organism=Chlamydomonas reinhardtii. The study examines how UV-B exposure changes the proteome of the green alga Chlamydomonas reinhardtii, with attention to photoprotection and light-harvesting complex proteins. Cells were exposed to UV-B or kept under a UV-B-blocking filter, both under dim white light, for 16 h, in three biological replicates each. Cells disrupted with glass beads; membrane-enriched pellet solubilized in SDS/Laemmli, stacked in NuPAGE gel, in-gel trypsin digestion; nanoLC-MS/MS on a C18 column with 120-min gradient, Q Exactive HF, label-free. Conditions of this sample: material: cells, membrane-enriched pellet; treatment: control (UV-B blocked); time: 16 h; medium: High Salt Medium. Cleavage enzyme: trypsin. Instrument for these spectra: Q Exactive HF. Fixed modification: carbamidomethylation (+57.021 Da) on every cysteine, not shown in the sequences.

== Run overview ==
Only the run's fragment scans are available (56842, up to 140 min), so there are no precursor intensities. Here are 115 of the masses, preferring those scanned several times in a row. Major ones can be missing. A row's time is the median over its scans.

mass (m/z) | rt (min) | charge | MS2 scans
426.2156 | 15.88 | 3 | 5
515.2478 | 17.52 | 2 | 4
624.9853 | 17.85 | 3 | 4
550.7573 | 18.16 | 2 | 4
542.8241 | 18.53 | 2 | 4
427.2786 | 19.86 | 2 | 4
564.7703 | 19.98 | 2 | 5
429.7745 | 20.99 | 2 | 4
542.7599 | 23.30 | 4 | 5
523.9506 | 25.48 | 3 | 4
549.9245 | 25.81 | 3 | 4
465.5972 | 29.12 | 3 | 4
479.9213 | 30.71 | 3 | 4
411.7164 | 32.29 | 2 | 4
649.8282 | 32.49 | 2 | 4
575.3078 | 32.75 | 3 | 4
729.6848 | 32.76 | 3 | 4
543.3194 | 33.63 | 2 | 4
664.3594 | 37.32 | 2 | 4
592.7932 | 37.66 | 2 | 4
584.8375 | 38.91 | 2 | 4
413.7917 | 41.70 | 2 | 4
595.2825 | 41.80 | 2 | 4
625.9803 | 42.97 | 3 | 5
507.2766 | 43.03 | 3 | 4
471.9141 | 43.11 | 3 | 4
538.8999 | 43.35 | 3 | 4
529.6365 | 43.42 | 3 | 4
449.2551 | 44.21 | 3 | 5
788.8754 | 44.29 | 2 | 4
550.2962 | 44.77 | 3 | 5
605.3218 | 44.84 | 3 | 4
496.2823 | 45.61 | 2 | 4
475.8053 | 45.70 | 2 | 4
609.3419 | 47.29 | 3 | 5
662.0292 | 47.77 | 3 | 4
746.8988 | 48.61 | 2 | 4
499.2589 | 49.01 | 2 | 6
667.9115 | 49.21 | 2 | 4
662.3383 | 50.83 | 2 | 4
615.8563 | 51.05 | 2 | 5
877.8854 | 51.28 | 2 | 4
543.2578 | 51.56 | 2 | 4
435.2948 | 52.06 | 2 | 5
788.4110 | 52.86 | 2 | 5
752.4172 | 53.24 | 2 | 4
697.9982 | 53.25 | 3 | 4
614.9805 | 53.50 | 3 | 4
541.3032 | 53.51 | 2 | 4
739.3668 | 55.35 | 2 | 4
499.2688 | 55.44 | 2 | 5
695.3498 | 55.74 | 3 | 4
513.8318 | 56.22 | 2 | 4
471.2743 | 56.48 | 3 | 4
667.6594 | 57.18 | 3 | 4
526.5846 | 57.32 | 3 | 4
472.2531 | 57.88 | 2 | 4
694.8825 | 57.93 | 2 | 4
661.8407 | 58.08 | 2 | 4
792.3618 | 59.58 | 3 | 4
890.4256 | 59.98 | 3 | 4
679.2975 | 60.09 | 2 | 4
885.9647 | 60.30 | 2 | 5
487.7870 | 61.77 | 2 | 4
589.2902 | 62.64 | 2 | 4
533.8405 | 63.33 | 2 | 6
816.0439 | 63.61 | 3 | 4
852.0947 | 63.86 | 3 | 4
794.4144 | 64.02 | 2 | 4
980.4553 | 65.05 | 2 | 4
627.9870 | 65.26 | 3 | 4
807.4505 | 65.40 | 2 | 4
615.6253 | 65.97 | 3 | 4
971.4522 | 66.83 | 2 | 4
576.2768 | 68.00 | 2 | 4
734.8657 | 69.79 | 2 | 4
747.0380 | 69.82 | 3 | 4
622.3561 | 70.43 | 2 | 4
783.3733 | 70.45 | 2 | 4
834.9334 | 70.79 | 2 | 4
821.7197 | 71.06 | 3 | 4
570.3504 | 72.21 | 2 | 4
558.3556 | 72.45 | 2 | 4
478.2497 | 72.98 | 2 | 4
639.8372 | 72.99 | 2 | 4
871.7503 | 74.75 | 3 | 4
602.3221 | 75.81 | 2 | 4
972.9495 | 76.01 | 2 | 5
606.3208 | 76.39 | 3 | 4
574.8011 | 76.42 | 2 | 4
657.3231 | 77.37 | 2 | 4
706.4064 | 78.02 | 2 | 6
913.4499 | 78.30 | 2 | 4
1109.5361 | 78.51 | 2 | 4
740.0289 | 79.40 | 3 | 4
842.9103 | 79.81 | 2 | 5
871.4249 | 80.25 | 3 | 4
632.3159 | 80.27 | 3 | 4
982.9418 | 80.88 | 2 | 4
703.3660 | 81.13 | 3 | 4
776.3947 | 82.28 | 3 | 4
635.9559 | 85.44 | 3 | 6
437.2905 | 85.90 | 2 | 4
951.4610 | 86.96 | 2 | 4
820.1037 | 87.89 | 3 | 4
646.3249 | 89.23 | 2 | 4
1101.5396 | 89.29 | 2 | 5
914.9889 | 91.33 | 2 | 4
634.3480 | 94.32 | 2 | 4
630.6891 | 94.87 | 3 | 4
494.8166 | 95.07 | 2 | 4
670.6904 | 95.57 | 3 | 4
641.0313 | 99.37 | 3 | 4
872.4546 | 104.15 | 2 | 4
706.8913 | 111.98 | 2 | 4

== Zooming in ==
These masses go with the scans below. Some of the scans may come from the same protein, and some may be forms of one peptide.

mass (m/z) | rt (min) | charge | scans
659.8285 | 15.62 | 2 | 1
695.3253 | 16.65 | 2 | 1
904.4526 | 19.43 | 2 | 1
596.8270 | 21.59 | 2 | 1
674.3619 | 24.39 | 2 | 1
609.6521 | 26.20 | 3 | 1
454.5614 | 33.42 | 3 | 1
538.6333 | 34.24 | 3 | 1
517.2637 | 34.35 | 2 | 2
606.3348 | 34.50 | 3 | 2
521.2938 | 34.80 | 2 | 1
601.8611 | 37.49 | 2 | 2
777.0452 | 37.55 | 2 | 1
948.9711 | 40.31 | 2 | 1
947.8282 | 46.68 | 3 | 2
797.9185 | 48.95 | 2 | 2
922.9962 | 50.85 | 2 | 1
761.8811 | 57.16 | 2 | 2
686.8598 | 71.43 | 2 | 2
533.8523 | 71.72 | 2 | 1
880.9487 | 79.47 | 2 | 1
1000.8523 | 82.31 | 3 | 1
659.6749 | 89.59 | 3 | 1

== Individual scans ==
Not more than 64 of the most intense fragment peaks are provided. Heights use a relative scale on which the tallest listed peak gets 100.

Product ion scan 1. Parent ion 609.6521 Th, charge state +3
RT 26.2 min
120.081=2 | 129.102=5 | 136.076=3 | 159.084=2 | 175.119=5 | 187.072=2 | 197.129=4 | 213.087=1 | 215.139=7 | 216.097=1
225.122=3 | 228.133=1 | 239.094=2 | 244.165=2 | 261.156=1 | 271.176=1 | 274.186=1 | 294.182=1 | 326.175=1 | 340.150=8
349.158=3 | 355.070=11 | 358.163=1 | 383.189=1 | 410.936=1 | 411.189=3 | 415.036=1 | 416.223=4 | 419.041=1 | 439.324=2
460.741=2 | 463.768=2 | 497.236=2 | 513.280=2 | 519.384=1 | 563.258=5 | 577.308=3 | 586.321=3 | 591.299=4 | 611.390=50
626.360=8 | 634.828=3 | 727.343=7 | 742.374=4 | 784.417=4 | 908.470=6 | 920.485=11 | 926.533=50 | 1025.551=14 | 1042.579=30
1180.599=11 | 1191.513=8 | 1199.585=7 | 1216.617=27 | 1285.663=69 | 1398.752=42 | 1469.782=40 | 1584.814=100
Candidate: EIDAINEPYRPIPSGR (0.99)
From: Uncharacterized protein (CHLRE_06g294750v5, A8JFJ1)
Peak annotations: y1 (175.119) | y4 (416.223) | y6 (626.360) | y9 (1042.579) | y10^2 (586.321) | y11 (1285.663) | y12 (1398.752) | y13 (1469.782) | y14 (1584.814) | b3 (358.163) | y9-NH3 (1025.551) | y9-NH3^2 (513.280) | y10-H2O^2 (577.308) | y11-NH3^2 (634.828) | b2-H2O (225.122) | b3-H2O (340.150) | b4-H2O (411.189) | a2 (215.139) | int. DA (187.072) | int. IN (228.133) | imm Y (136.076)

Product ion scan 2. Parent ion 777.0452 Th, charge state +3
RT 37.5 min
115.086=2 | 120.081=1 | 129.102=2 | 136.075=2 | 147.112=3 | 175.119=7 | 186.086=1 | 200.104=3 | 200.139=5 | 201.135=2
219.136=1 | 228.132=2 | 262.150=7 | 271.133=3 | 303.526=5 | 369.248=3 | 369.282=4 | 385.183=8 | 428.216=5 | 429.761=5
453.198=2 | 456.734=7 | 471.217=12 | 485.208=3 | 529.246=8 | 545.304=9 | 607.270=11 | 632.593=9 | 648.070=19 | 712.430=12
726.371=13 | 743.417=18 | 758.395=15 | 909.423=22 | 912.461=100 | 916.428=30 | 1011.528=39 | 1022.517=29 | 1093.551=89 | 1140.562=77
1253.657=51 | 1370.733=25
Candidate: AAQNLGM(ox)TCLIEVHTEGELAR (0.90)
From: indole-3-glycerol-phosphate synthase (CHLRE_13g602350v5, A0A2K3D197)
Peak annotations: y1 (175.119) | y5 (545.304) | y8 (912.461) | y8^2 (456.734) | y9 (1011.528) | y10 (1140.562) | y11 (1253.657) | y16^2 (916.428) | b4 (385.183) | a2 (115.086) | int. AQ (200.104) | int. NL-CO (200.139) | int. NL (228.132)

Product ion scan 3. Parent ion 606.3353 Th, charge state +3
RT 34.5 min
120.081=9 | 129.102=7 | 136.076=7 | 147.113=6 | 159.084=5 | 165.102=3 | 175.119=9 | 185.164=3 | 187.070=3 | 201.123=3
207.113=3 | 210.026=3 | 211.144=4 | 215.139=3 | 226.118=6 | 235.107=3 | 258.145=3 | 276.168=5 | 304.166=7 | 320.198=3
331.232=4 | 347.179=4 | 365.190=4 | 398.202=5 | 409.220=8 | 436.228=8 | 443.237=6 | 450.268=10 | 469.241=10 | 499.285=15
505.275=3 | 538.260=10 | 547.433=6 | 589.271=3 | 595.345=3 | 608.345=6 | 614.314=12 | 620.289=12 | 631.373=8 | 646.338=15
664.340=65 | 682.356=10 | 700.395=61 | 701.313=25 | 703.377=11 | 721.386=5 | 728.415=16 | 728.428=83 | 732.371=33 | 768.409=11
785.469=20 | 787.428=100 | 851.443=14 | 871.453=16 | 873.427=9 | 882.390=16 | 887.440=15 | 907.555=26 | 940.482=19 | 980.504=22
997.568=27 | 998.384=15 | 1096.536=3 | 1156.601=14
Candidate: NIHALDPQSIPTQAALK (0.90)
From: magnesium chelatase (CHLRE_07g325500v5, A8I7P5)
Peak annotations: y1 (147.113) | y3 (331.232) | y6 (631.373) | y7 (728.428) | b3 (365.190) | b4 (436.228) | b6 (664.340) | y1-H2O (129.102) | b3-H2O (347.179) | b6-H2O (646.338) | b8-H2O (871.453) | int. PTQA (398.202) | int. PTQAA (469.241)

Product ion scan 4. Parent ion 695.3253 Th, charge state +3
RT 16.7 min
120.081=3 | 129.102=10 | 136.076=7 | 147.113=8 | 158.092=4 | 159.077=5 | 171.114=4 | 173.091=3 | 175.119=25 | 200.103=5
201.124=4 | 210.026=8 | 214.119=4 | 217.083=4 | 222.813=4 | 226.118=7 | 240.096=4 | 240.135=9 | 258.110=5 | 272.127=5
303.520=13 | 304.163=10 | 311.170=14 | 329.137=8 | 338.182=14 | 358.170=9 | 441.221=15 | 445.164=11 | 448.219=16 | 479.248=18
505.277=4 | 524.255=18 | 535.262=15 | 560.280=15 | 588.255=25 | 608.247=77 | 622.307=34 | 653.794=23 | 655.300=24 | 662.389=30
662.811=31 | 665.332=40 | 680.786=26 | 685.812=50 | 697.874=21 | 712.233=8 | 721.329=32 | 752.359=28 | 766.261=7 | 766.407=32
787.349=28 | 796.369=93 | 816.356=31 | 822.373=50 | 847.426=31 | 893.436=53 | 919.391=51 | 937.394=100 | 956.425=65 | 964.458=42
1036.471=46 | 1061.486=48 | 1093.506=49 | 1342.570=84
Candidate: TGAGATTAATSTGVDTICASDR (0.90)
From: Pherophorin domain-containing protein (CHLRE_14g612633v5, A0A2K3CXE4)
Peak annotations: y1 (175.119) | y4 (448.219) | y5 (608.247) | y6 (721.329) | y7 (822.373) | y8 (937.394) | y9 (1036.471) | y10 (1093.506) | b2 (159.077) | b5 (358.170) | y1-NH3 (158.092) | y8-H2O (919.391) | int. AGA (200.103)

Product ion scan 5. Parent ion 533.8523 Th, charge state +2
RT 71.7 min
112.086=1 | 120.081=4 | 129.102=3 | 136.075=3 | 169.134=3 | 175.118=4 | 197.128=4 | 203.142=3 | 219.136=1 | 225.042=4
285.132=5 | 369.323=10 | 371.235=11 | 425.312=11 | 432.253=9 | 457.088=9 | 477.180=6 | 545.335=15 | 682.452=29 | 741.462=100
Candidate: LVLPVLLSGR (0.90)
From: ATP-dependent RNA helicase (CHLRE_03g188550v5, A0A2K3DY69)
Peak annotations: y1 (175.118) | y4 (432.253) | y5 (545.335) | y7 (741.462) | y7^2 (371.235) | int. PV-CO (169.134) | int. PV (197.128) | imm R-NH3 (112.086)

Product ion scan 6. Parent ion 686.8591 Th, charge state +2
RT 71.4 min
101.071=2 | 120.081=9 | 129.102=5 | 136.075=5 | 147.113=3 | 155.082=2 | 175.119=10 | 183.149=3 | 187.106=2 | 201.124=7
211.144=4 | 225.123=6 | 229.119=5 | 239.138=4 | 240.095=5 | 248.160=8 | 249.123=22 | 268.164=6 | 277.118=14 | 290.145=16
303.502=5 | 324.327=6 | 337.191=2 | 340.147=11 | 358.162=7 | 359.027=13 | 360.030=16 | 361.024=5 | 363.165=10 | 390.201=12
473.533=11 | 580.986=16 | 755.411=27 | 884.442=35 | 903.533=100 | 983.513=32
Candidate: EFIVEAYQVFK (0.99)
From: indole-3-glycerol-phosphate synthase (CHLRE_13g602350v5, A0A2K3D197)
Peak annotations: y1 (147.113) | y6 (755.411) | y7 (884.442) | y8 (983.513) | b2 (277.118) | b3 (390.201) | y1-H2O (129.102) | a2 (249.123) | int. AYQ (363.165) | imm Q (101.071) | imm F (120.081) | imm Y (136.075)

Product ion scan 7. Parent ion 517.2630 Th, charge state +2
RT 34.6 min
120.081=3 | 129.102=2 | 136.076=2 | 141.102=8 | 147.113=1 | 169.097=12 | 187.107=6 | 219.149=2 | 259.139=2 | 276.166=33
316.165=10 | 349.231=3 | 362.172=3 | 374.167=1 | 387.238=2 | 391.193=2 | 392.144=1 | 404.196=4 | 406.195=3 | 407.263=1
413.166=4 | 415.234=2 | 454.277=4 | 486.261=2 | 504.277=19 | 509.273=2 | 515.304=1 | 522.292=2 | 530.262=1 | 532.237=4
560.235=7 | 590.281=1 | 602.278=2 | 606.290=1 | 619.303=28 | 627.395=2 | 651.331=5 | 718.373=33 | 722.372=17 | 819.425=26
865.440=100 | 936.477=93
Candidate: DVPAEDFIK (0.99)
From: Small ribosomal subunit protein eS19 (CHLRE_02g106600v5, A8I403)
Peak annotations: y1 (147.113) | y3 (407.263) | y4 (522.292) | y5 (651.331) | y6 (722.372) | y7 (819.425) | y1-H2O (129.102) | y4-H2O (504.277) | a2 (187.107) | imm F (120.081)

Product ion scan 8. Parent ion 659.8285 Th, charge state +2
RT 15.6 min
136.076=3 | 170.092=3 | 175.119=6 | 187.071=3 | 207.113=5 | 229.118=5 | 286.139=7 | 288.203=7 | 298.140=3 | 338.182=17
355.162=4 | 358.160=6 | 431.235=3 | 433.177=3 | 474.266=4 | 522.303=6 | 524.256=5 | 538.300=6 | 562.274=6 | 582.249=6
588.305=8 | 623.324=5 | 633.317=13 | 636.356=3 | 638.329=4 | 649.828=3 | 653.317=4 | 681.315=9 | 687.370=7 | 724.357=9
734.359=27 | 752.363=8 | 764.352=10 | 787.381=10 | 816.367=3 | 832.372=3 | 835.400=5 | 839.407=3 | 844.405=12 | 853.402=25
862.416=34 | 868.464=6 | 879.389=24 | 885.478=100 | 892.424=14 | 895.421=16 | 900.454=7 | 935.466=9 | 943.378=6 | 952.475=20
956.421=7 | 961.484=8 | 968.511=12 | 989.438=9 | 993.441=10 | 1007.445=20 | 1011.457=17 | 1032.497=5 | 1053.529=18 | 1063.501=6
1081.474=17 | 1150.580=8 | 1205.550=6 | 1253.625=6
Candidate: LDEVQTAMGAQR (0.90)
From: Phosphate acetyltransferase (CHLRE_09g396650v5, A8IZZ9)
Peak annotations: y1 (175.119) | y4 (431.235) | y5 (562.274) | y6 (633.317) | y7 (734.359) | y8 (862.416) | y9 (961.484) | y11 (1205.550) | b2 (229.118) | b3 (358.160) | y8-H2O (844.405)

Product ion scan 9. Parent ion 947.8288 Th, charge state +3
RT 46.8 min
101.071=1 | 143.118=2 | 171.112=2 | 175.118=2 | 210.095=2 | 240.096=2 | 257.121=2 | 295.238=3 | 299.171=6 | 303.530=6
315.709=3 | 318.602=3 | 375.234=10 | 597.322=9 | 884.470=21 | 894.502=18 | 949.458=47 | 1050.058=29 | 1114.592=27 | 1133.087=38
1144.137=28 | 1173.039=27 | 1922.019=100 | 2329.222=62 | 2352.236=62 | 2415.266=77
Candidate: AVQQSTGAIAM(ox)GPVM(ox)QGLLRPVNDLSR (0.90)
From: Phosphate acetyltransferase (CHLRE_09g396650v5, A8IZZ9)
Peak annotations: y1 (175.118) | y3 (375.234) | y16^2 (884.470) | y19^2 (1050.058) | y23 (2415.266) | b2 (171.112) | b3 (299.171) | b23 (2352.236) | y18-CH4SO (1922.019) | a2 (143.118) | imm Q (101.071)

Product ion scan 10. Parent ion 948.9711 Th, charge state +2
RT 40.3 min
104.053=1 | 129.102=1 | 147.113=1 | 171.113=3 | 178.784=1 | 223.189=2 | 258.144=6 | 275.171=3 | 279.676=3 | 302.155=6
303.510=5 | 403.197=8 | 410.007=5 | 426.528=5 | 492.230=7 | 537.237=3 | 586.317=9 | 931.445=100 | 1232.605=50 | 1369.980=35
Candidate: VAMLSYSTLGSGSGPDVQK (0.90)
From: Phosphate acetyltransferase (CHLRE_09g396650v5, A8IZZ9)
Peak annotations: y1 (147.113) | y2 (275.171) | y5 (586.317) | y10 (931.445) | y13 (1232.605) | b2 (171.113) | b3 (302.155) | y1-H2O (129.102) | y2-NH3 (258.144) | int. AMLS (403.197) | imm M (104.053)

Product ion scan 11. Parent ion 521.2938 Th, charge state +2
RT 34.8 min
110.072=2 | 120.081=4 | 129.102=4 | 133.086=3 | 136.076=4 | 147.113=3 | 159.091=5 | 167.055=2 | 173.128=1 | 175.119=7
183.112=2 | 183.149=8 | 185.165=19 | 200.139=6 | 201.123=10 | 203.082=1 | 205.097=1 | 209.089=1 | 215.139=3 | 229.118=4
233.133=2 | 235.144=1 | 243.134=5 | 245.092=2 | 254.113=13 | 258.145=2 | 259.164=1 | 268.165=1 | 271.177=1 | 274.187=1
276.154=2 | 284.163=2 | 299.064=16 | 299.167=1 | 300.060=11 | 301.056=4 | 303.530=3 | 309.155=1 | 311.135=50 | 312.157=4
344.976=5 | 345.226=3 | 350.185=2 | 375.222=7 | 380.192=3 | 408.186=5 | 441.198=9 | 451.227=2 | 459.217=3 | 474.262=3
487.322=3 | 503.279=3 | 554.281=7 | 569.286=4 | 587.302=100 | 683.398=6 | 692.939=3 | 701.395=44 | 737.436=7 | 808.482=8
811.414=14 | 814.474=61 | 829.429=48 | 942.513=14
Candidate: VLELPDVEK (0.99)
From: indole-3-glycerol-phosphate synthase (CHLRE_13g602350v5, A0A2K3D197)
Peak annotations: y1 (147.113) | y2 (276.154) | y3 (375.222) | y5 (587.302) | y7 (829.429) | y8 (942.513) | y1-H2O (129.102) | y2-H2O (258.145) | y5-H2O (569.286) | y7-H2O (811.414) | a2 (185.165) | int. PDV (312.157) | int. PDVE (441.198)

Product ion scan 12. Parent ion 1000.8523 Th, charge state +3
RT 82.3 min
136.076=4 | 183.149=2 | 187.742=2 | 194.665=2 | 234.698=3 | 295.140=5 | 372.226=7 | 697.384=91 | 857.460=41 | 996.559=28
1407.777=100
Candidate: VLDYVAYGNDSANPLPAGSVSLVPLDGPAK with an M+1 precursor (0.60)
From: Pherophorin domain-containing protein (CHLRE_14g612633v5, A0A2K3CXE4), if the peptide is right
Peak annotations: y4 (372.226) | y7 (697.384) | y10 (996.559) | y15 (1407.777) | imm Y (136.076)

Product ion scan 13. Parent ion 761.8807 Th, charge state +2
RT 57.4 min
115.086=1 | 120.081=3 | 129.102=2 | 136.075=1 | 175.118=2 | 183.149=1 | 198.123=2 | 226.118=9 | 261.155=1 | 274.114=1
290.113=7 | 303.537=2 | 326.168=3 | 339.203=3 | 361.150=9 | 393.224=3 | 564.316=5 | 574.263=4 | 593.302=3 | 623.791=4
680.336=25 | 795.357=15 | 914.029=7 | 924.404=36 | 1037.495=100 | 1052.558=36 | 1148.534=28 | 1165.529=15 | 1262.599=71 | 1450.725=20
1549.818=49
Candidate: LFPQLEDSAEFAR (0.99)
From: Divinyl chlorophyllide a 8-vinyl-reductase, chloroplastic (CHLRE_01g042800v5, A8HMQ3)
Peak annotations: y1 (175.118) | y3 (393.224) | y5 (593.302) | y6 (680.336) | y7 (795.357) | y8 (924.404) | y9 (1037.495) | y10 (1165.529) | y11 (1262.599) | b2 (261.155) | y10-NH3 (1148.534) | y10-H2O^2 (574.263) | int. PQ-CO (198.123) | int. PQ (226.118) | int. PQL (339.203) | imm F (120.081)

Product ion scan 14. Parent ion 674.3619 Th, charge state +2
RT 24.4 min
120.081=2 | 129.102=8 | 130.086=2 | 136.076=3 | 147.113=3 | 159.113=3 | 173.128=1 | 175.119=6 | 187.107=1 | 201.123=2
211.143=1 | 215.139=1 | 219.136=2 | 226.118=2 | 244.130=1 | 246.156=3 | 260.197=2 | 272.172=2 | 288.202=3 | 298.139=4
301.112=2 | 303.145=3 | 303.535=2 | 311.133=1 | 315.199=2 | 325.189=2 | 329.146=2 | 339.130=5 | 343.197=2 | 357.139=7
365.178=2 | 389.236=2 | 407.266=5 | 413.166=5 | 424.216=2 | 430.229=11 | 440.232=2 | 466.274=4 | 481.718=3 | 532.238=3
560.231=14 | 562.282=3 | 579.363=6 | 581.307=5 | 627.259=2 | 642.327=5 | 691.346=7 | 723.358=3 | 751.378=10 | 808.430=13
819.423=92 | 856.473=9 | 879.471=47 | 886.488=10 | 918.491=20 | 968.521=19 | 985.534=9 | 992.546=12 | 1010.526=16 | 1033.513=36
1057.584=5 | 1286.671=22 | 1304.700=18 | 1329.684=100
Compared with scan 7, the neutral mass is about 314.20 Da heavier. Shared peaks include scan 7's y1, y3 and y7.
Candidate: SVKDVPAEDFIK (0.99)
From: Small ribosomal subunit protein eS19 (CHLRE_02g106600v5, A8I403)
Peak annotations: y1 (147.113) | y2 (260.197) | y3 (407.266) | y7 (819.423) | y8 (918.491) | y9 (1033.513) | y10^2 (581.307) | b2 (187.107) | b3 (315.199) | b4 (430.229) | y1-H2O (129.102) | y1-NH3 (130.086) | a2 (159.113) | int. PAE (298.139) | int. VKD (343.197) | int. PAED (413.166) | int. PAEDF (560.231) | imm F (120.081)

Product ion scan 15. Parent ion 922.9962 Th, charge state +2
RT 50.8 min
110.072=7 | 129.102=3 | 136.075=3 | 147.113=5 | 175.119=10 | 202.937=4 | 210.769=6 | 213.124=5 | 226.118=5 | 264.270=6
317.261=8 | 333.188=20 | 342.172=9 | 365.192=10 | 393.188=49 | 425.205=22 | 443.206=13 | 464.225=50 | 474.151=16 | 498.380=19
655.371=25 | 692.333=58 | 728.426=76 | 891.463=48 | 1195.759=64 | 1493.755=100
Candidate: (fo)-NIHALDPQSIPTQAALK (0.35)
From: magnesium chelatase (CHLRE_07g325500v5, A8I7P5), if the peptide is right
Peak annotations: y1 (147.113) | y7 (728.426) | b3 (393.188) | b4 (464.225) | b6 (692.333) | y1-H2O (129.102) | a3 (365.192) | imm H (110.072)

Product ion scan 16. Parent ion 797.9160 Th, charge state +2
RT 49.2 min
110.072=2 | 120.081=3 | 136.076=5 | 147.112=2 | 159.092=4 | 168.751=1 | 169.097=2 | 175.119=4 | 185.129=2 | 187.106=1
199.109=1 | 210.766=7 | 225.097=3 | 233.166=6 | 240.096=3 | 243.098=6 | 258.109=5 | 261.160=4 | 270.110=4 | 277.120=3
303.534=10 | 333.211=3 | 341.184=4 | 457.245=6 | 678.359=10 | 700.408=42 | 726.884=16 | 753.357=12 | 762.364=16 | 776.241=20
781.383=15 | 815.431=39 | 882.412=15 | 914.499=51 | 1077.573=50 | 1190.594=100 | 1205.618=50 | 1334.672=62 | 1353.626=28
Candidate: LFEQYVDANAVVAR (0.99)
From: Phosphate acetyltransferase (CHLRE_09g396650v5, A8IZZ9)
Peak annotations: y1 (175.119) | y7 (700.408) | y8 (815.431) | y9 (914.499) | y10 (1077.573) | y11 (1205.618) | y12 (1334.672) | b2 (261.160) | a2 (233.166) | int. EQ-H2O (240.096) | int. EQ (258.109) | int. FE (277.120) | imm F (120.081) | imm Y (136.076)

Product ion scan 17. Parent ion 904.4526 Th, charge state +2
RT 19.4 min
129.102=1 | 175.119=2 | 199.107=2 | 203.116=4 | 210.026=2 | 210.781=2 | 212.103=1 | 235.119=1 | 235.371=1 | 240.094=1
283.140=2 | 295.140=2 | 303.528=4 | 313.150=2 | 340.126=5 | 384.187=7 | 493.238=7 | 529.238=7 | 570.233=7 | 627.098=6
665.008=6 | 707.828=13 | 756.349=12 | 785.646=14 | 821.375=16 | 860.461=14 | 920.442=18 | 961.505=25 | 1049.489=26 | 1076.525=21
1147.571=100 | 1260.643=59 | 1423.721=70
Candidate: TPNAYIADTTTANAQVR with an M+1 precursor (0.99)
From: magnesium chelatase (CHLRE_07g325500v5, A8I7P5)
Peak annotations: y1 (175.119) | y8 (860.461) | y9 (961.505) | y10 (1076.525) | y11 (1147.571) | y12 (1260.643) | y13 (1423.721) | b2 (199.107) | b3 (313.150) | b4 (384.187) | b3-H2O (295.140) | b5-H2O (529.238) | int. PN (212.103) | int. PNA (283.140)

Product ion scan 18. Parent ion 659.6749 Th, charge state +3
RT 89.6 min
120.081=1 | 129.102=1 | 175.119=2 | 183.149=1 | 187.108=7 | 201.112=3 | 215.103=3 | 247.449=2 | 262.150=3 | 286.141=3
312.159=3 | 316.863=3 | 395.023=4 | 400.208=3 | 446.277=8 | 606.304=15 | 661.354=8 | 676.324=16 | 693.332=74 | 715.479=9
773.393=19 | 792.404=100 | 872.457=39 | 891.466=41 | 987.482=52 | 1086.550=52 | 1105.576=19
Candidate: DVAFKDPVDVVVSCLASR (0.99)
From: Divinyl chlorophyllide a 8-vinyl-reductase, chloroplastic (CHLRE_01g042800v5, A8HMQ3)
Peak annotations: y1 (175.119) | y2 (262.150) | y4 (446.277) | y5 (606.304) | y6 (693.332) | y7 (792.404) | y8 (891.466) | y10 (1105.576) | b2 (215.103) | b3 (286.141) | b6 (676.324) | b7 (773.393) | b8 (872.457) | b9 (987.482) | b10 (1086.550) | a2 (187.108) | imm F (120.081)

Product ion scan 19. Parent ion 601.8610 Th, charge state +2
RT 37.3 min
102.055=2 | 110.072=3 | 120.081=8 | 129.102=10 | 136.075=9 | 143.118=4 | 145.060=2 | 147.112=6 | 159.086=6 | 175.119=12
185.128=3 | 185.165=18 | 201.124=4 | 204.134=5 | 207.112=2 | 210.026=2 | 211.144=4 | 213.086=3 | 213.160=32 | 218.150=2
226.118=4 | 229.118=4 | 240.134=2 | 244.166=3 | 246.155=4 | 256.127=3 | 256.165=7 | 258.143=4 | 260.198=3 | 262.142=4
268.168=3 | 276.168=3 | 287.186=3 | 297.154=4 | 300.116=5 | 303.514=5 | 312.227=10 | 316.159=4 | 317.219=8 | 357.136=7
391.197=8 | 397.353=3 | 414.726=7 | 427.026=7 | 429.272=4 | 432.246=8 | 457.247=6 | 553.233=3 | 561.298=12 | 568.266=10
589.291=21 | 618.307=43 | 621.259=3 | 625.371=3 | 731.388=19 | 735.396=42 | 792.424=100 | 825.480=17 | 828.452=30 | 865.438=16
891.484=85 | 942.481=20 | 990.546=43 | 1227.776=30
Candidate: VLVVGPTGYIGK (0.99)
From: Divinyl chlorophyllide a 8-vinyl-reductase, chloroplastic (CHLRE_01g042800v5, A8HMQ3)
Peak annotations: y1 (147.112) | y2 (204.134) | y3 (317.219) | y7 (735.396) | y8 (792.424) | y9 (891.484) | y10 (990.546) | b2 (213.160) | b3 (312.227) | y1-H2O (129.102) | a2 (185.165) | int. GPT (256.127) | int. VVG (256.165) | int. GYIG (391.197) | imm Y (136.075)

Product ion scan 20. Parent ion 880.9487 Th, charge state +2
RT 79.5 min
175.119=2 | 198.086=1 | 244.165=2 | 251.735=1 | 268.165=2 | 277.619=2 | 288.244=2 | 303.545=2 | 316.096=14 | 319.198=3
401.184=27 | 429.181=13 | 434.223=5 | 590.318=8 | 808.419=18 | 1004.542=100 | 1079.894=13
Candidate: (pyro)-QM(ox)GLQSLPVAFGVDTAK (0.90)
From: Uncharacterized protein (CHLRE_06g294750v5, A8JFJ1)
Peak annotations: y3 (319.198) | y4 (434.223) | y6 (590.318) | y8 (808.419) | y10 (1004.542) | b3 (316.096) | b4 (429.181) | a4 (401.184) | int. PVA (268.165)

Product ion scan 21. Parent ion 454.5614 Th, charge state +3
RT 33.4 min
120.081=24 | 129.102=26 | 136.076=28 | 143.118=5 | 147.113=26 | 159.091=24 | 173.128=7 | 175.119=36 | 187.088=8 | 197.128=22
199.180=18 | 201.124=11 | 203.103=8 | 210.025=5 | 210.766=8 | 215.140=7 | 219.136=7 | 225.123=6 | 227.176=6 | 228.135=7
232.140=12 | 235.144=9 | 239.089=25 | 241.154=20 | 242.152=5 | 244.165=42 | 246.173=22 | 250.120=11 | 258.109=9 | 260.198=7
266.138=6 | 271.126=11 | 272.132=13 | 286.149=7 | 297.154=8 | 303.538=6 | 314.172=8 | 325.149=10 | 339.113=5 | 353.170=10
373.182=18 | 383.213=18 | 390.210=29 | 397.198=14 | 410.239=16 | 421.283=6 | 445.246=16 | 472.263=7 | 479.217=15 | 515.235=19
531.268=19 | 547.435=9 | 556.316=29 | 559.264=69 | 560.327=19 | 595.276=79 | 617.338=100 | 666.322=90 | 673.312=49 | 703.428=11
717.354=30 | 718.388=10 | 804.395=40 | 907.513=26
Candidate: RDTWWGGLSQR (0.99)
From: Pherophorin domain-containing protein (CHLRE_14g612633v5, A0A2K3CXE4)
Peak annotations: y1 (175.119) | y3 (390.210) | y6 (617.338) | b2 (272.132) | b3 (373.182) | b4 (559.264) | y2-NH3 (286.149) | b4-H2O^2 (271.126) | a4 (531.268) | int. GGL (228.135) | imm W (159.091)

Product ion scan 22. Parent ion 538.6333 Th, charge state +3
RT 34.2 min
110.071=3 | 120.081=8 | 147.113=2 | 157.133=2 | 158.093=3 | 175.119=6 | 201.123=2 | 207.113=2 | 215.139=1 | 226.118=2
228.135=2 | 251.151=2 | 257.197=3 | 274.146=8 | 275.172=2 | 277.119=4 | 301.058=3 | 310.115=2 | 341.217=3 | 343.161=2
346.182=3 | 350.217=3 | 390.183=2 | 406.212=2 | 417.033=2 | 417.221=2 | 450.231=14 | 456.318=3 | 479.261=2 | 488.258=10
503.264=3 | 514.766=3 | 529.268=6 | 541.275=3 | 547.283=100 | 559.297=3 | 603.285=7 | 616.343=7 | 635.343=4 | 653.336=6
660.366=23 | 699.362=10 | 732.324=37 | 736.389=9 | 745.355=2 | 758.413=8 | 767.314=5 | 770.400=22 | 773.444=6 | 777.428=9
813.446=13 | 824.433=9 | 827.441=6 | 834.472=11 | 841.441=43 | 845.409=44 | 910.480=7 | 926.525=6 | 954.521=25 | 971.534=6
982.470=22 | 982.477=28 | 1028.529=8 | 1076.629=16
Candidate: KLDNLDAAILPSSTR (0.99)
From: Phosphate acetyltransferase (CHLRE_09g396650v5, A8IZZ9)
Peak annotations: y1 (175.119) | y4 (450.231) | y5 (547.283) | y5^2 (274.146) | y6 (660.366) | y7 (773.444) | b6 (699.362) | b7 (770.400) | b8 (841.441) | b9 (954.521) | y1-NH3 (158.093) | y5-H2O (529.268) | a8 (813.446) | a9 (926.525) | int. NL (228.135) | int. LDN (343.161)
Another precursor seems to contribute: GSFEIVHIEDAAGNR, 3+, precursor 538.93. Ions: y3 (346.182) | y4 (417.221) | y5 (488.258) | y6 (603.285) | y7 (732.324) | y8 (845.409) | y9 (982.470)

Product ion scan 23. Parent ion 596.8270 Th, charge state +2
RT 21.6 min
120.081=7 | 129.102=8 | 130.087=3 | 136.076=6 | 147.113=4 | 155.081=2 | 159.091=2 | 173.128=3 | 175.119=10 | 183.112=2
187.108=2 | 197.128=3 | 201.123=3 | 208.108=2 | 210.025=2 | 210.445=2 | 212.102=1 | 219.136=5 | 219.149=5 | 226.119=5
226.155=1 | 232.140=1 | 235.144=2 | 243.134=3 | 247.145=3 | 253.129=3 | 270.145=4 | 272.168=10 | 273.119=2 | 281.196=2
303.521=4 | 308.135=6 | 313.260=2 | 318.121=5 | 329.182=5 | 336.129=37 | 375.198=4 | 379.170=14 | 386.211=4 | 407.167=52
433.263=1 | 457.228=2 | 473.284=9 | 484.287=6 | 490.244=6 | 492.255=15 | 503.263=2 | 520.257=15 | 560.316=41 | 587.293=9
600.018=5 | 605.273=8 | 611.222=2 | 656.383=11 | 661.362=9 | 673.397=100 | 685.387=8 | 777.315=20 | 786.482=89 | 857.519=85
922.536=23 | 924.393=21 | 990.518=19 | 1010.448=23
Candidate: (pyro)-QSHAILSGQLR (0.99)
From: Phosphate acetyltransferase (CHLRE_09g396650v5, A8IZZ9)
Peak annotations: y1 (175.119) | y4 (473.284) | y5 (560.316) | y6 (673.397) | y7 (786.482) | y8 (857.519) | b3 (336.129) | b4 (407.167) | b3-H2O (318.121) | a3 (308.135) | a4 (379.170) | int. LS-CO (173.128) | int. LS-H2O (183.112) | int. LS (201.123) | int. SGQ (273.119)

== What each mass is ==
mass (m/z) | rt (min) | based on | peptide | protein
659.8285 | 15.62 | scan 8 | LDEVQTAMGAQR | Phosphate acetyltransferase (A8IZZ9)
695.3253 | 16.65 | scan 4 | TGAGATTAATSTGVDTICASDR | Pherophorin domain-containing protein (A0A2K3CXE4)
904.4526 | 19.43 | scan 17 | TPNAYIADTTTANAQVR with an M+1 precursor | magnesium chelatase (A8I7P5)
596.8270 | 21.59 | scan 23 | (pyro)-QSHAILSGQLR | Phosphate acetyltransferase (A8IZZ9)
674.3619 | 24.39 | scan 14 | SVKDVPAEDFIK | Small ribosomal subunit protein eS19 (A8I403)
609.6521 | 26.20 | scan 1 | EIDAINEPYRPIPSGR | Uncharacterized protein (A8JFJ1)
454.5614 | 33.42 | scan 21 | RDTWWGGLSQR | Pherophorin domain-containing protein (A0A2K3CXE4)
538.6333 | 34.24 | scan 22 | KLDNLDAAILPSSTR | Phosphate acetyltransferase (A8IZZ9)
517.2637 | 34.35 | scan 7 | DVPAEDFIK | Small ribosomal subunit protein eS19 (A8I403)
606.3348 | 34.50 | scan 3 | NIHALDPQSIPTQAALK | magnesium chelatase (A8I7P5)
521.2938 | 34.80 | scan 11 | VLELPDVEK | indole-3-glycerol-phosphate synthase (A0A2K3D197)
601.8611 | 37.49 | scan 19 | VLVVGPTGYIGK | Divinyl chlorophyllide a 8-vinyl-reductase, chloroplastic (A8HMQ3)
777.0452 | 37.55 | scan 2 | AAQNLGM(ox)TCLIEVHTEGELAR | indole-3-glycerol-phosphate synthase (A0A2K3D197)
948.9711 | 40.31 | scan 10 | VAMLSYSTLGSGSGPDVQK | Phosphate acetyltransferase (A8IZZ9)
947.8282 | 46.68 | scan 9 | AVQQSTGAIAM(ox)GPVM(ox)QGLLRPVNDLSR | Phosphate acetyltransferase (A8IZZ9)
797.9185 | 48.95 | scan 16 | LFEQYVDANAVVAR | Phosphate acetyltransferase (A8IZZ9)
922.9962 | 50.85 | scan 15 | (fo)-NIHALDPQSIPTQAALK (only a guess) | magnesium chelatase (A8I7P5), if the peptide is right
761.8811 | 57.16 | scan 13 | LFPQLEDSAEFAR | Divinyl chlorophyllide a 8-vinyl-reductase, chloroplastic (A8HMQ3)
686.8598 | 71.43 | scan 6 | EFIVEAYQVFK | indole-3-glycerol-phosphate synthase (A0A2K3D197)
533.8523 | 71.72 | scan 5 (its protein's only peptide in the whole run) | LVLPVLLSGR | ATP-dependent RNA helicase (A0A2K3DY69) (rests on one peptide)
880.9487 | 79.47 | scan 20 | (pyro)-QM(ox)GLQSLPVAFGVDTAK | Uncharacterized protein (A8JFJ1)
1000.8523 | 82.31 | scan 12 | VLDYVAYGNDSANPLPAGSVSLVPLDGPAK with an M+1 precursor (uncertain) | Pherophorin domain-containing protein (A0A2K3CXE4), if the peptide is right
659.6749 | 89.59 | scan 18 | DVAFKDPVDVVVSCLASR | Divinyl chlorophyllide a 8-vinyl-reductase, chloroplastic (A8HMQ3)

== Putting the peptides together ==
- Scans 1 and 20: 2 peptides of Uncharacterized protein (CHLRE_06g294750v5, A8JFJ1). These scans cover residues 141-156 and 274-290 of its 383 residues.
- Scans 2, 6 and 11: 3 peptides of indole-3-glycerol-phosphate synthase (CHLRE_13g602350v5, A0A2K3D197). These scans cover residues 191-201 and 228-257 of its 340 residues.
- Scans 3 and 17: 2 peptides of magnesium chelatase (CHLRE_07g325500v5, A8I7P5). These scans cover residues 1005-1021 and 1261-1277 of its 1399 residues. Scan 15 may belong here too.
- Scans 4 and 21: 2 peptides of Pherophorin domain-containing protein (CHLRE_14g612633v5, A0A2K3CXE4). These scans cover residues 392-402 and 10062-10083 of its 10698 residues. Scan 12 may belong here too.
- Scans 7 and 14: 2 peptides of Small ribosomal subunit protein eS19 (CHLRE_02g106600v5, A8I403). These scans cover residues 8-19 of its 150 residues.
- Scans 8, 9, 10, 16, 22 and 23: 6 peptides of Phosphate acetyltransferase (CHLRE_09g396650v5, A8IZZ9). These scans cover residues 238-248, 273-284, 403-417, 425-438, 648-666 and 729-755 of its 792 residues.
- Scans 13, 18 and 19: 3 peptides of Divinyl chlorophyllide a 8-vinyl-reductase, chloroplastic (CHLRE_01g042800v5, A8HMQ3). These scans cover residues 87-98, 152-169 and 344-356 of its 415 residues.